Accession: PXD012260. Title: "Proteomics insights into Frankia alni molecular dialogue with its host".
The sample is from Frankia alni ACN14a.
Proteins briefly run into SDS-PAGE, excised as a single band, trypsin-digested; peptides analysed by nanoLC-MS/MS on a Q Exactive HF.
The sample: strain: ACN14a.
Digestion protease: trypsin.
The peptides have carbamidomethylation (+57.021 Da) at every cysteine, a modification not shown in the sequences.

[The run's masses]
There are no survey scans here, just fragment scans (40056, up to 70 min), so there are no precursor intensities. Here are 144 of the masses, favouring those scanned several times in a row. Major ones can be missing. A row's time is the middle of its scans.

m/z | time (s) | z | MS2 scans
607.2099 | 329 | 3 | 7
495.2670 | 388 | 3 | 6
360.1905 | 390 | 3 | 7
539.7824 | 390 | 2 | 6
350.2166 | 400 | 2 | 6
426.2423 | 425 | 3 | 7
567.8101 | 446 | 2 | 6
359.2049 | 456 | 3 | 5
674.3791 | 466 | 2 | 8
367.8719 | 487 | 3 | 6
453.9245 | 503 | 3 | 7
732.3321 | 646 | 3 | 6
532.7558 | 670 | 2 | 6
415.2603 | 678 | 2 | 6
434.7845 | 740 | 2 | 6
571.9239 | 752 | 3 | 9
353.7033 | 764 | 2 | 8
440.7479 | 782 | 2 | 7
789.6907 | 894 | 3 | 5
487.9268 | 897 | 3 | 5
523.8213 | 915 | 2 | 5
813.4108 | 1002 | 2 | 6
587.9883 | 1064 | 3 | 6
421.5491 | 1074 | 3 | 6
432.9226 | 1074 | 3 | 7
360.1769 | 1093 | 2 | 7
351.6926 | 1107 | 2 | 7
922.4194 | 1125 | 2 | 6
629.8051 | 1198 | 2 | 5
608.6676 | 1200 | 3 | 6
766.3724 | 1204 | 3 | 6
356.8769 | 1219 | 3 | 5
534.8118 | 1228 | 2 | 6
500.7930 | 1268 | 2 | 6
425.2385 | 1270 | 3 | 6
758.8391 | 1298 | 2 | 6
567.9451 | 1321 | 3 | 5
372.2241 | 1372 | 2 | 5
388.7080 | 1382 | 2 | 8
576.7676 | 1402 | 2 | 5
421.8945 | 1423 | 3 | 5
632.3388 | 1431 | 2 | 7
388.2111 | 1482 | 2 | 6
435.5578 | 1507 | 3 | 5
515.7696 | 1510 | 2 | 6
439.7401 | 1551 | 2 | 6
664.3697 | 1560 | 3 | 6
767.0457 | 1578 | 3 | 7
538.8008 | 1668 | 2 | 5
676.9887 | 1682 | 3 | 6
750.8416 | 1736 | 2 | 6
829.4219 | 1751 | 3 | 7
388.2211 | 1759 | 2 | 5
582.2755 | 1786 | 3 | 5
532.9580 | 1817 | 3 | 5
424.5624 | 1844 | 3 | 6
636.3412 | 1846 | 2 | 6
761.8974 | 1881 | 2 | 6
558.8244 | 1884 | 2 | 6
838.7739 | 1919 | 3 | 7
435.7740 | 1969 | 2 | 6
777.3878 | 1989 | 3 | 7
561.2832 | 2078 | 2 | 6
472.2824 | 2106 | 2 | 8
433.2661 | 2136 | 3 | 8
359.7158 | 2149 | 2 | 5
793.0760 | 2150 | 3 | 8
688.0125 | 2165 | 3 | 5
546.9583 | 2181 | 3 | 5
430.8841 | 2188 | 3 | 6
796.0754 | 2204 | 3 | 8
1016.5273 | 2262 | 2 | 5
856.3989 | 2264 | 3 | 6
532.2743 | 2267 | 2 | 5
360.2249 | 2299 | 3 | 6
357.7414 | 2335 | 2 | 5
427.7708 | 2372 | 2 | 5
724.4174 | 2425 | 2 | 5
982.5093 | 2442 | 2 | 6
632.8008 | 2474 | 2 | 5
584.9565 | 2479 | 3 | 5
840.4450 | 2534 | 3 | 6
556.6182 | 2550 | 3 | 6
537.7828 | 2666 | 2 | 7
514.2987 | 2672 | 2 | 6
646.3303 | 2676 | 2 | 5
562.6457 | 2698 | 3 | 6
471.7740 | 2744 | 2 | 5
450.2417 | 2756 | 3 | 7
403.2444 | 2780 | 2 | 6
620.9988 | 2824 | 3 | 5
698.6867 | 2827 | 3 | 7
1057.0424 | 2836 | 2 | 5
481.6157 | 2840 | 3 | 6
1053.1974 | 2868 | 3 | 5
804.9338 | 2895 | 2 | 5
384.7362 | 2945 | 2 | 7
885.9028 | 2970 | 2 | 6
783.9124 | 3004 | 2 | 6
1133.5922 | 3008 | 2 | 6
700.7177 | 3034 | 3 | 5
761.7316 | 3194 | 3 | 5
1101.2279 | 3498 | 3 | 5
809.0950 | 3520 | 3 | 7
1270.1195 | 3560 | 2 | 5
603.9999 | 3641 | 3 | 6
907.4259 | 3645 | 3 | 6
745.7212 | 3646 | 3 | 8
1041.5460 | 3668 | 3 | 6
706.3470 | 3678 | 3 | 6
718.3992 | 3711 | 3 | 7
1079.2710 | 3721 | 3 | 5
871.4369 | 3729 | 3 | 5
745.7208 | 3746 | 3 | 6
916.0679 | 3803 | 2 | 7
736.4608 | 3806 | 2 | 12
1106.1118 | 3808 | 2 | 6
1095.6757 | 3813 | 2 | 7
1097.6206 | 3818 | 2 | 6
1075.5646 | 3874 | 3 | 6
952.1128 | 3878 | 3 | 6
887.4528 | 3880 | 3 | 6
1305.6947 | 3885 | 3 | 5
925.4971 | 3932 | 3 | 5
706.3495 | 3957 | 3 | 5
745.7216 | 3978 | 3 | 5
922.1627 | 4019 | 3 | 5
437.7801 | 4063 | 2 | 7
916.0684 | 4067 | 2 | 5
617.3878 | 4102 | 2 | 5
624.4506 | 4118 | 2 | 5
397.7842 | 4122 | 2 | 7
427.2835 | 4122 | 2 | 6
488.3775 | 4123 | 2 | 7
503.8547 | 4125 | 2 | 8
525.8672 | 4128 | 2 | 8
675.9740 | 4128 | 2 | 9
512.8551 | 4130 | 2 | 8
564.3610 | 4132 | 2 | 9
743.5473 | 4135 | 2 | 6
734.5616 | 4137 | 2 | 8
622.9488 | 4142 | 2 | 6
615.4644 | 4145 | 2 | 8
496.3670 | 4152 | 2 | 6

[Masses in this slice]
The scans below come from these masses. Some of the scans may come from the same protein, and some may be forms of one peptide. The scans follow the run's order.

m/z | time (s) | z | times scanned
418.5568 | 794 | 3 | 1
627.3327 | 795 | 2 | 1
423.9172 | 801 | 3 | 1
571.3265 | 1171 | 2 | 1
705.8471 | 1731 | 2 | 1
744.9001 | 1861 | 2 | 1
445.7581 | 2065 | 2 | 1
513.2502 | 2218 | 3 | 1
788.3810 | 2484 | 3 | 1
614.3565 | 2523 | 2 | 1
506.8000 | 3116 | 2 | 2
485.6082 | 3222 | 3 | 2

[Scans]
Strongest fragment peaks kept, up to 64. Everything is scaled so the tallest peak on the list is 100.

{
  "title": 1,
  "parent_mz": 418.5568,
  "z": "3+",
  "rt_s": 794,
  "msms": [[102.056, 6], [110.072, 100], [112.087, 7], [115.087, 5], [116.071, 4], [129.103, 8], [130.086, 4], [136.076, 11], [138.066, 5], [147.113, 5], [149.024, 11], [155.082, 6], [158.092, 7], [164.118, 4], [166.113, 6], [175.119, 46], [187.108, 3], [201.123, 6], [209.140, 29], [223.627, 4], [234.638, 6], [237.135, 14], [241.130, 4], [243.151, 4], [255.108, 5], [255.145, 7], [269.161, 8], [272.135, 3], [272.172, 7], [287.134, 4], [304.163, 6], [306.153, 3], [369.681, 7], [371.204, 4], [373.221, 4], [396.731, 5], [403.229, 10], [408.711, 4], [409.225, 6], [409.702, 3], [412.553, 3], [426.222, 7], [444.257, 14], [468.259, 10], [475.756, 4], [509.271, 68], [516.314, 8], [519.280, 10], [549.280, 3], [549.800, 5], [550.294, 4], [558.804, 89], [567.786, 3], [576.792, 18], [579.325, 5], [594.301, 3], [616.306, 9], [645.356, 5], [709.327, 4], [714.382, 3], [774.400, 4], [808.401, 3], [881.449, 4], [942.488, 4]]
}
Plausible peptides:
1) HVSREELVER - high
Peak identities:
Imm-E 102.056
Imm-H 110.072
Imm-R-NH3 112.087
y(1)-NH3 158.092
y(1) 175.119
int(VS) 187.108
a(2) 209.140
b(2) 237.135
y(2)-NH3 287.134
y(2) 304.163
b(3)-H2O 306.153
b(6)^2+ 369.681
y(3) 403.229
precursor-H2O^3+ 412.553
b(7)^2+ 426.222
b(8)^2+ 475.756
y(8)^2+ 509.271
y(4) 516.314
y(9)-H2O^2+ 549.800
y(9)-NH3^2+ 550.294
y(9)^2+ 558.804
y(5) 645.356
y(6) 774.400

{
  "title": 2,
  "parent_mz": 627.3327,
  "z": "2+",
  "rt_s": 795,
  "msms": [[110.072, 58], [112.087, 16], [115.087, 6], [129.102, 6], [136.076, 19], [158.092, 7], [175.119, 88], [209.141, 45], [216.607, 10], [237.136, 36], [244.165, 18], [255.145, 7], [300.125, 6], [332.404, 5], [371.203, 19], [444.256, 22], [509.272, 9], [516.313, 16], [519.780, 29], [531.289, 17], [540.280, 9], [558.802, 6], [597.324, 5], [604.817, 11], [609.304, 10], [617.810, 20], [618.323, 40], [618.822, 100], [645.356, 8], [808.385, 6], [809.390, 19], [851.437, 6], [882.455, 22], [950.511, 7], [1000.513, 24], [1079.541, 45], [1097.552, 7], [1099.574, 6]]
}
The same neutral mass as scan 1, in a different charge state and at about the same time. Recurring here: that scan's b(2), y(1), y(4), y(5), y(8)^2+ and y(9)^2+.
Plausible peptides:
1) HVSREELVER - high
Peak identities:
Imm-H 110.072
Imm-R-NH3 112.087
y(1)-NH3 158.092
y(1) 175.119
a(2) 209.141
b(2) 237.136
y(8)^2+ 509.272
y(4) 516.313
b(9)^2+ 540.280
y(9)^2+ 558.802
b(5) 609.304
precursor-H2O^2+ 618.323
precursor-NH3^2+ 618.822
y(5) 645.356
b(7) 851.437
b(8) 950.511
y(8)-NH3 1000.513
b(9) 1079.541
y(9)-NH3 1099.574

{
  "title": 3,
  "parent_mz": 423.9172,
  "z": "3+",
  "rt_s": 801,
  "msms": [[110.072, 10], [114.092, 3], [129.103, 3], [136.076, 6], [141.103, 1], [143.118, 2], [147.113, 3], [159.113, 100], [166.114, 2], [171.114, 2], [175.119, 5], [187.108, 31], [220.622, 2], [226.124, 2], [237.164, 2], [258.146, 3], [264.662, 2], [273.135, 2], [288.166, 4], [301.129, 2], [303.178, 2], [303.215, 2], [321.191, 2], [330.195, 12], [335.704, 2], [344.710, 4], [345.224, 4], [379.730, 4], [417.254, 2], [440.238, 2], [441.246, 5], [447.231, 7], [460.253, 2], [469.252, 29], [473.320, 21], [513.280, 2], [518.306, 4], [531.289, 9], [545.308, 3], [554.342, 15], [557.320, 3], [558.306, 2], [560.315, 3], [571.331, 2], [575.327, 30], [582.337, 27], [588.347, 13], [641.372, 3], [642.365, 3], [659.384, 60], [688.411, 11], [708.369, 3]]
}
Plausible peptides:
1) RGPTGIIGTNRK - high
Peak identities:
y(1)-H2O 129.103
y(1) 147.113
b(5)-H2O^2+ 226.124
y(5)^2+ 288.166
y(2) 303.215
y(6)-H2O^2+ 335.704
y(6)^2+ 344.710
y(3) 417.254
b(5) 469.252
y(4) 518.306
a(6) 554.342
y(11)^2+ 557.320
y(5) 575.327
b(6) 582.337
y(6) 688.411
Apparently also in the isolation window: SVADGLRK, 2+, precursor 423.24. Ions: b(2) 187.108, b(3) 258.146, y(4) 473.320, y(5) 588.347, y(6) 659.384

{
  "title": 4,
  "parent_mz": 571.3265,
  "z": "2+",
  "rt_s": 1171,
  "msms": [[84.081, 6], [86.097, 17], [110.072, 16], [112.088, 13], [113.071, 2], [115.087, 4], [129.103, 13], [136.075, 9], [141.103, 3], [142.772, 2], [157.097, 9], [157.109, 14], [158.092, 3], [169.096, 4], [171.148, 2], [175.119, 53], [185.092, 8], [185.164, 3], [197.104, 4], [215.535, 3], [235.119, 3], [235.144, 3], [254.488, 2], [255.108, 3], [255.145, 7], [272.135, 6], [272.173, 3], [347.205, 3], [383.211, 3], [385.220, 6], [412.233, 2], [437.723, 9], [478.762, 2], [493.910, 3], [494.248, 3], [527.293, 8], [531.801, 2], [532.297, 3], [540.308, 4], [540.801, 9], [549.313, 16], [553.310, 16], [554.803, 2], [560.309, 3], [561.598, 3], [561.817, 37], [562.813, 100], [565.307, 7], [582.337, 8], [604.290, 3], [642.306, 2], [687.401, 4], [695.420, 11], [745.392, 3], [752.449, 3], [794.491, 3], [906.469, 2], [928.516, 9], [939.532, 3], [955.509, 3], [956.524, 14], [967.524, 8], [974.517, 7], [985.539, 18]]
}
Relative to scan 3, the neutral mass is about 128.09 Da lighter. Recurring here: scan 3's b(6). Moved by the same mass: that scan's y(2) to 175.119 (y(1) here), y(6) to 560.309 (y(5) here).
Plausible peptides:
1) RGPTGIIGTNR - high
Peak identities:
Imm-L/I 86.097
Imm-R-NH3 112.088
y(1)-H2O 157.109
y(1)-NH3 158.092
y(1) 175.119
b(2)-NH3 197.104
y(2)-NH3 272.135
b(4) 412.233
y(5) 560.309
precursor-NH3^2+ 562.813
b(6)-NH3 565.307
b(6) 582.337
b(7) 695.420
b(8) 752.449
y(9) 928.516
a(10) 939.532
b(10) 967.524
y(10) 985.539

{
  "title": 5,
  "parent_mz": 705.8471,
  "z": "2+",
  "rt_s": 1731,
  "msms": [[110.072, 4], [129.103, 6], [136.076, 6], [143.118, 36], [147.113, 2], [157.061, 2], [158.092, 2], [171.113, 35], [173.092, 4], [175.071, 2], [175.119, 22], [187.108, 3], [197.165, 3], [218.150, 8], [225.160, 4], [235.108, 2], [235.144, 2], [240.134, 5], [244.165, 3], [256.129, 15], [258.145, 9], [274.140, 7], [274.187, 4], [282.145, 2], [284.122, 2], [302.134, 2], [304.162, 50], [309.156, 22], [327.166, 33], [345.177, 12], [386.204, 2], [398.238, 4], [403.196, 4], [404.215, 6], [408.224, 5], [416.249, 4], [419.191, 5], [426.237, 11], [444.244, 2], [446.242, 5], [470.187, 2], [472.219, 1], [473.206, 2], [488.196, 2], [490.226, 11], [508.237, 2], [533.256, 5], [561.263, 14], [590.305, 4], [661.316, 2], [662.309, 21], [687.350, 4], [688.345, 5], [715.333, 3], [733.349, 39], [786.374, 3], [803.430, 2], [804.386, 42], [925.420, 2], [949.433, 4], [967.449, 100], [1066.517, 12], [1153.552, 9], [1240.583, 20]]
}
Plausible peptides:
1) AVSSVYAATAADER - high
Peak identities:
Imm-Y 136.076
a(2) 143.118
int(SS-H2O) 157.061
y(1)-NH3 158.092
b(2) 171.113
int(AT) 173.092
int(SS) 175.071
y(1) 175.119
int(VS) 187.108
int(YA) 235.108
b(3)-H2O 240.134
int(VSS-H2O) 256.129
b(3) 258.145
int(VSS) 274.140
y(2) 304.162
b(4)-H2O 327.166
b(4) 345.177
a(5) 416.249
y(3) 419.191
b(5)-H2O 426.237
b(5) 444.244
y(4)-H2O 472.219
y(4) 490.226
y(5) 561.263
y(6) 662.309
y(7)-H2O 715.333
y(7) 733.349
y(8)-H2O 786.374
y(8) 804.386
y(9)-H2O 949.433
y(9) 967.449
y(10) 1066.517
y(11) 1153.552
y(12) 1240.583

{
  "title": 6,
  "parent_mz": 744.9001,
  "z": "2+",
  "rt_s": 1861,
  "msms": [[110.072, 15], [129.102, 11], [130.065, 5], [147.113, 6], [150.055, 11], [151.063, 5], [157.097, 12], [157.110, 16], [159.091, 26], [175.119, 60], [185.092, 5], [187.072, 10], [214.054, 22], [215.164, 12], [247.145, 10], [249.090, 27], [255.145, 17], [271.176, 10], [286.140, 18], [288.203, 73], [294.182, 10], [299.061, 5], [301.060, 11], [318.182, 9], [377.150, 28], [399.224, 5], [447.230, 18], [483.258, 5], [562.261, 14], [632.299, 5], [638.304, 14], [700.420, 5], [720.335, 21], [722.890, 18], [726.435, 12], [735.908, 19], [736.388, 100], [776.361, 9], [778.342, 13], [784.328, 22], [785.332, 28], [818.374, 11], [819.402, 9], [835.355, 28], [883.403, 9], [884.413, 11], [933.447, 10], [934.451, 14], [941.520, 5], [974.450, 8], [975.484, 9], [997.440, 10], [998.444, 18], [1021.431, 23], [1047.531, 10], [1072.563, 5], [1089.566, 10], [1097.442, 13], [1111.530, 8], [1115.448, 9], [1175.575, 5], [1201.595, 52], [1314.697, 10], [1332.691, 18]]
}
Plausible peptides:
1) RGPAQAAFTTAELR - fairly high
Peak identities:
y(1)-H2O 157.110
y(1) 175.119
y(2)-NH3 271.176
y(2) 288.203
precursor-NH3^2+ 736.388
b(11) 1072.563
y(10)-H2O 1089.566
b(12) 1201.595
b(13) 1314.697
y(13) 1332.691
Apparently also in the isolation window: TM[+15.9949]QLNVGGNM[+15.9949]DFK, 2+, precursor 743.84. Ions: y(1) 147.113, b(2) 249.090, y(2) 294.182, b(3) 377.150, y(7) 784.328, y(8) 883.403, y(9) 997.440

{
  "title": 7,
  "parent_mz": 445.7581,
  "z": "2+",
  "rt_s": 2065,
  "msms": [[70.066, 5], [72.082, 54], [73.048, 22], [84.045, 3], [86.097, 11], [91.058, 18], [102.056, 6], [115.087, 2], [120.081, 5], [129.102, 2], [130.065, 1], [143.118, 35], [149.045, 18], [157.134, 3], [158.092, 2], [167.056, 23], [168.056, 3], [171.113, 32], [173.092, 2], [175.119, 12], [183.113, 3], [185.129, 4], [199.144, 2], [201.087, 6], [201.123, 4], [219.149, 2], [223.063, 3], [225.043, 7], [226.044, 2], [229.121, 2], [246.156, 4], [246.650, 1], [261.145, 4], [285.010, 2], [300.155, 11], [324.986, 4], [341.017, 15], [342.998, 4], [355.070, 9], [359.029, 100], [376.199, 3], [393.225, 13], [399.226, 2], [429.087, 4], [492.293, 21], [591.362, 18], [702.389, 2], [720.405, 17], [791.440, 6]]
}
Plausible peptides:
1) VAEVVFAR - high
Peak identities:
Imm-V 72.082
Imm-E-H2O 84.045
Imm-E 102.056
Imm-F 120.081
a(2) 143.118
y(1)-NH3 158.092
b(2) 171.113
int(AE-CO) 173.092
y(1) 175.119
int(VV) 199.144
int(AE) 201.087
int(EV-CO) 201.123
int(EV) 229.121
y(2) 246.156
y(4)^2+ 246.650
b(3) 300.155
y(3)-NH3 376.199
y(3) 393.225
b(4) 399.226
y(4) 492.293
y(5) 591.362
y(6)-H2O 702.389
y(6) 720.405
y(7) 791.440

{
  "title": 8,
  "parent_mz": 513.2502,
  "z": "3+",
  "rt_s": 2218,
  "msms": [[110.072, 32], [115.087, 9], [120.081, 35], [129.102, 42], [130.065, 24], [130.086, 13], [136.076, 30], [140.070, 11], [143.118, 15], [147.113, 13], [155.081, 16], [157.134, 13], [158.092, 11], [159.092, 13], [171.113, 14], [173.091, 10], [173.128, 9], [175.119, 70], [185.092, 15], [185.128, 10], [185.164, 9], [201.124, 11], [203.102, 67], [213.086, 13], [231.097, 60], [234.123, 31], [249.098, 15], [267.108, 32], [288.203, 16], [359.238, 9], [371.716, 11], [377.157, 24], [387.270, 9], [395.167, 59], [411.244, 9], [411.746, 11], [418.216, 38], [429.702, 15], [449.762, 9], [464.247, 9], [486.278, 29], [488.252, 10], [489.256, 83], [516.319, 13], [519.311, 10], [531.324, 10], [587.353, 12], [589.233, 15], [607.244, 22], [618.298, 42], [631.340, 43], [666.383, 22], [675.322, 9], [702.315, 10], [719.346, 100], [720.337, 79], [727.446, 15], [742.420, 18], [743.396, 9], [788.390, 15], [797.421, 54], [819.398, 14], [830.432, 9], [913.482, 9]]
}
Plausible peptides:
1) EHQPDLVTEAGWR - high
Peak identities:
Imm-H 110.072
y(1)-NH3 158.092
Imm-W 159.092
int(VT-CO) 173.128
y(1) 175.119
int(PD-CO) 185.092
int(VT) 201.124
int(TE-CO) 203.102
int(PD) 213.086
int(TE) 231.097
b(2)-H2O 249.098
b(2) 267.108
b(3)-H2O 377.157
b(3) 395.167
y(3) 418.216
y(4) 489.256
b(5)-H2O 589.233
b(5) 607.244
y(5) 618.298
b(6)-H2O 702.315
y(6) 719.346
b(7) 819.398
y(8)-H2O 913.482

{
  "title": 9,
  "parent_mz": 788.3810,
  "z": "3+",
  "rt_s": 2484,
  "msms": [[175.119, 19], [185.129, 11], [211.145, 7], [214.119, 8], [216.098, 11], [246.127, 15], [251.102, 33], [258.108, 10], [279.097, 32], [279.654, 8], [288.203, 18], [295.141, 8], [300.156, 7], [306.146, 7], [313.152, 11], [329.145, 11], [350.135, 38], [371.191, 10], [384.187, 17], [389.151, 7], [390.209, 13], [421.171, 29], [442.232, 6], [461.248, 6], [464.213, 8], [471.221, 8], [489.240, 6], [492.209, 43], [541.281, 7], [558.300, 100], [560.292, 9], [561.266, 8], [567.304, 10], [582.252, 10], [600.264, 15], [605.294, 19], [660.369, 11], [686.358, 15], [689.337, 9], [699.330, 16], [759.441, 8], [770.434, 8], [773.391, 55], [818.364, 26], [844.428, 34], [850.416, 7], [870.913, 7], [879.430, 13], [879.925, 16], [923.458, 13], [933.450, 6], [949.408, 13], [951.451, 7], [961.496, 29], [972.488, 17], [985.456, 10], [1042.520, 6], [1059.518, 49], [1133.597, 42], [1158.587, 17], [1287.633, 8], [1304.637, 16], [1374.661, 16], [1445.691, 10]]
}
Plausible peptides:
1) DYAAALPSQASEVSQASQPAGGTR at M+1 - high
Peak identities:
y(1) 175.119
int(AL) 185.129
int(LP) 211.145
int(AAA) 214.119
int(SQ) 216.098
a(2) 251.102
b(2) 279.097
y(6)^2+ 279.654
int(PSQ-H2O) 295.141
int(YAA) 306.146
int(PSQ) 313.152
b(3) 350.135
int(PSQA) 384.187
y(4) 390.209
b(4) 421.171
y(5) 461.248
a(5) 464.213
int(PSQAS) 471.221
b(5) 492.209
y(6) 558.300
int(PSQASE) 600.264
b(6) 605.294
y(7) 686.358
y(8) 773.391
y(9) 844.428
y(18)-NH3^2+ 870.913
y(18)^2+ 879.430
y(18)^2+ M+1 879.925
y(10) 972.488
y(22)^2+ 1042.520
y(11) 1059.518
y(12) 1158.587
y(13) 1287.633
y(14) 1374.661
y(15) 1445.691

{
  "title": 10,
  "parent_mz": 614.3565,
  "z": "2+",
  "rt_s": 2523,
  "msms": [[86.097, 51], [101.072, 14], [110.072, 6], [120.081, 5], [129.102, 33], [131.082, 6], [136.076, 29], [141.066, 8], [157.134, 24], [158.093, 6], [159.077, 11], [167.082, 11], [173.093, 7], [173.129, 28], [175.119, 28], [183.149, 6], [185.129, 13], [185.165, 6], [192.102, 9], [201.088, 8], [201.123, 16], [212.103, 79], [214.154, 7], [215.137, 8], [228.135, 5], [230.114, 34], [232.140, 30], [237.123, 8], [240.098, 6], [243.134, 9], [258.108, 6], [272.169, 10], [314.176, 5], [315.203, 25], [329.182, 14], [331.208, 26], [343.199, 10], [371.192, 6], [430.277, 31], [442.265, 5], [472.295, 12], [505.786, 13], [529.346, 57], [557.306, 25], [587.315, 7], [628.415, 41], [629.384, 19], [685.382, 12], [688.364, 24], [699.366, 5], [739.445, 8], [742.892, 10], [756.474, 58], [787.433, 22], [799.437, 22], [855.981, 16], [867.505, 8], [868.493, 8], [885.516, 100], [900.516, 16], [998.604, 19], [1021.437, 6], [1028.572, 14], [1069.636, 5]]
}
Plausible peptides:
1) ASAIEQVVVVGR - high
Peak identities:
Imm-L/I 86.097
Imm-Q 101.072
a(2) 131.082
b(2)-H2O 141.066
int(AI-CO) 157.134
y(1)-NH3 158.093
b(2) 159.077
y(1) 175.119
int(AI) 185.129
b(3)-H2O 212.103
int(IE-CO) 215.137
int(QV) 228.135
b(3) 230.114
y(2) 232.140
int(EQ-H2O) 240.098
int(IE) 243.134
int(EQ) 258.108
a(4) 315.203
y(3) 331.208
b(4) 343.199
int(IEQ) 371.192
y(4) 430.277
y(5) 529.346
y(6) 628.415
b(7) 699.366
y(7)-NH3 739.445
y(7) 756.474
y(8)-H2O 867.505
y(8)-NH3 868.493
y(8) 885.516
y(9) 998.604
y(10) 1069.636

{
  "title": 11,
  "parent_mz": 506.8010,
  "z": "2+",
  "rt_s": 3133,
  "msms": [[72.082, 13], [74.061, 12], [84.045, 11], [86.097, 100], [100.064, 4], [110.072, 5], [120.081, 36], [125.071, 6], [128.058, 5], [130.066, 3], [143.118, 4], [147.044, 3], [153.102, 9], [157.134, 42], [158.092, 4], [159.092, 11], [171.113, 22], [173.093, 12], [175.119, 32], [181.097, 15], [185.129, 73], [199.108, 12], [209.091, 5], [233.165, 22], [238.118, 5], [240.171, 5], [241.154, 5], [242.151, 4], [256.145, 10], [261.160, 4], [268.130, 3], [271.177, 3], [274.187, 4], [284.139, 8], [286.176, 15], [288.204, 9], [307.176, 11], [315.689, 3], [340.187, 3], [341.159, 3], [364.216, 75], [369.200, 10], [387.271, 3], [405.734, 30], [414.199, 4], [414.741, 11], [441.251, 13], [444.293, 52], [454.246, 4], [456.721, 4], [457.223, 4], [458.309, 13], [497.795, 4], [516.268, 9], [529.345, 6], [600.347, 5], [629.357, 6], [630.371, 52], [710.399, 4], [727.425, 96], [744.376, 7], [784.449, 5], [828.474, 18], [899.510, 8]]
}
Plausible peptides:
1) LATPWGLVR - high
Peak identities:
Imm-V 72.082
Imm-T 74.061
Imm-L/I 86.097
int(GL-CO) 143.118
a(2) 157.134
y(1)-NH3 158.092
Imm-W 159.092
int(GL) 171.113
int(AT) 173.093
y(1) 175.119
int(TP-H2O) 181.097
b(2) 185.129
int(TP) 199.108
int(PW-CO) 256.145
y(2) 274.187
int(PW) 284.139
b(3) 286.176
y(5)-NH3^2+ 307.176
y(5)^2+ 315.689
int(PWG) 341.159
y(6)^2+ 364.216
y(3) 387.271
y(7)-H2O^2+ 405.734
y(7)^2+ 414.741
y(8)-H2O^2+ 441.251
y(4) 444.293
int(PWGL) 454.246
precursor-H2O^2+ 497.795
y(5) 630.371
y(6)-NH3 710.399
y(6) 727.425
y(7) 828.474
y(8) 899.510

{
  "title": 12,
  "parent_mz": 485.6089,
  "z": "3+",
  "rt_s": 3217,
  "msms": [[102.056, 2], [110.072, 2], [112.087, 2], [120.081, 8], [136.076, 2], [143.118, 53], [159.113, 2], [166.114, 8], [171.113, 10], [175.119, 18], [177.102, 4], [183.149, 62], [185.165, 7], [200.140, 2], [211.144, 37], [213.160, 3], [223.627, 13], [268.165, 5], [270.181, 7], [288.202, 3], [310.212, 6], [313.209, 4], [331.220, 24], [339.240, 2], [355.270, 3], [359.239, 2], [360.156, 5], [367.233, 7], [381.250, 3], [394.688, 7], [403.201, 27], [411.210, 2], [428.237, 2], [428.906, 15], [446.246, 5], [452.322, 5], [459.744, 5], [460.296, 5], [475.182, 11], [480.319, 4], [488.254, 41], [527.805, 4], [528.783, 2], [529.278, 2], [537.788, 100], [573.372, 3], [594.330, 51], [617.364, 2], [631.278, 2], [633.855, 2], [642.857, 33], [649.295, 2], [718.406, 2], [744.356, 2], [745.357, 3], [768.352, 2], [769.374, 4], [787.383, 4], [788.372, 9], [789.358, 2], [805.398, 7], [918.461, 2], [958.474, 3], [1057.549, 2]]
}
Plausible peptides:
1) GLPLVGLPFDDRR - high
Peak identities:
Imm-R-NH3 112.087
Imm-F 120.081
a(2) 143.118
y(2)^2+ 166.114
b(2) 171.113
y(1) 175.119
int(LP-CO) 183.149
int(LV-CO) 185.165
int(LP) 211.144
int(LV) 213.160
y(3)^2+ 223.627
b(3) 268.165
int(LVG) 270.181
int(PLV) 310.212
y(2)-H2O 313.209
y(2) 331.220
int(PFD) 360.156
int(PLVG) 367.233
b(4) 381.250
y(6)-NH3^2+ 394.688
y(6)^2+ 403.201
y(3)-H2O 428.237
y(11)^3+ 428.906
y(3) 446.246
a(5) 452.322
y(7)^2+ 459.744
int(PFDD) 475.182
b(5) 480.319
y(8)^2+ 488.254
y(9)-H2O^2+ 528.783
y(9)-NH3^2+ 529.278
y(9)^2+ 537.788
y(10)^2+ 594.330
y(11)-H2O^2+ 633.855
y(11)^2+ 642.857
y(6)-H2O 787.383
y(6)-NH3 788.372
y(6) 805.398
y(8)-NH3 958.474
y(9)-NH3 1057.549

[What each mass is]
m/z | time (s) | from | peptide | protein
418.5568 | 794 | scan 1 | HVSREELVER | fprA
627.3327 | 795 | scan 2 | HVSREELVER | fprA
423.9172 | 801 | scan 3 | RGPTGIIGTNRK | fprA
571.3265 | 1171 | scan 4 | RGPTGIIGTNR | fprA
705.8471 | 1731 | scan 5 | AVSSVYAATAADER | fprA
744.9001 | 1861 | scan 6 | RGPAQAAFTTAELR | fprA
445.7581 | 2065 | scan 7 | VAEVVFAR | fprA
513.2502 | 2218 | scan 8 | EHQPDLVTEAGWR | fprA
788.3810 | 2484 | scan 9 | DYAAALPSQASEVSQASQPAGGTR at M+1 | fprA
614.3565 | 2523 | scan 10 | ASAIEQVVVVGR | fprA
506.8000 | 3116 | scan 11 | LATPWGLVR | fprA
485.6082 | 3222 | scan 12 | GLPLVGLPFDDRR | fprA

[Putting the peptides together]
- Scans 1, 2, 3, 4, 5, 6, 7, 8, 9, 10, 11 and 12: 11 peptides of ferredoxin--NADP(+) reductase (fprA, Q0RKC4). These scans cover residues 39-47, 59-72, 84-93, 185-210, 249-272, 291-298, 333-345, 369-380 and 419-431 of its 470 residues.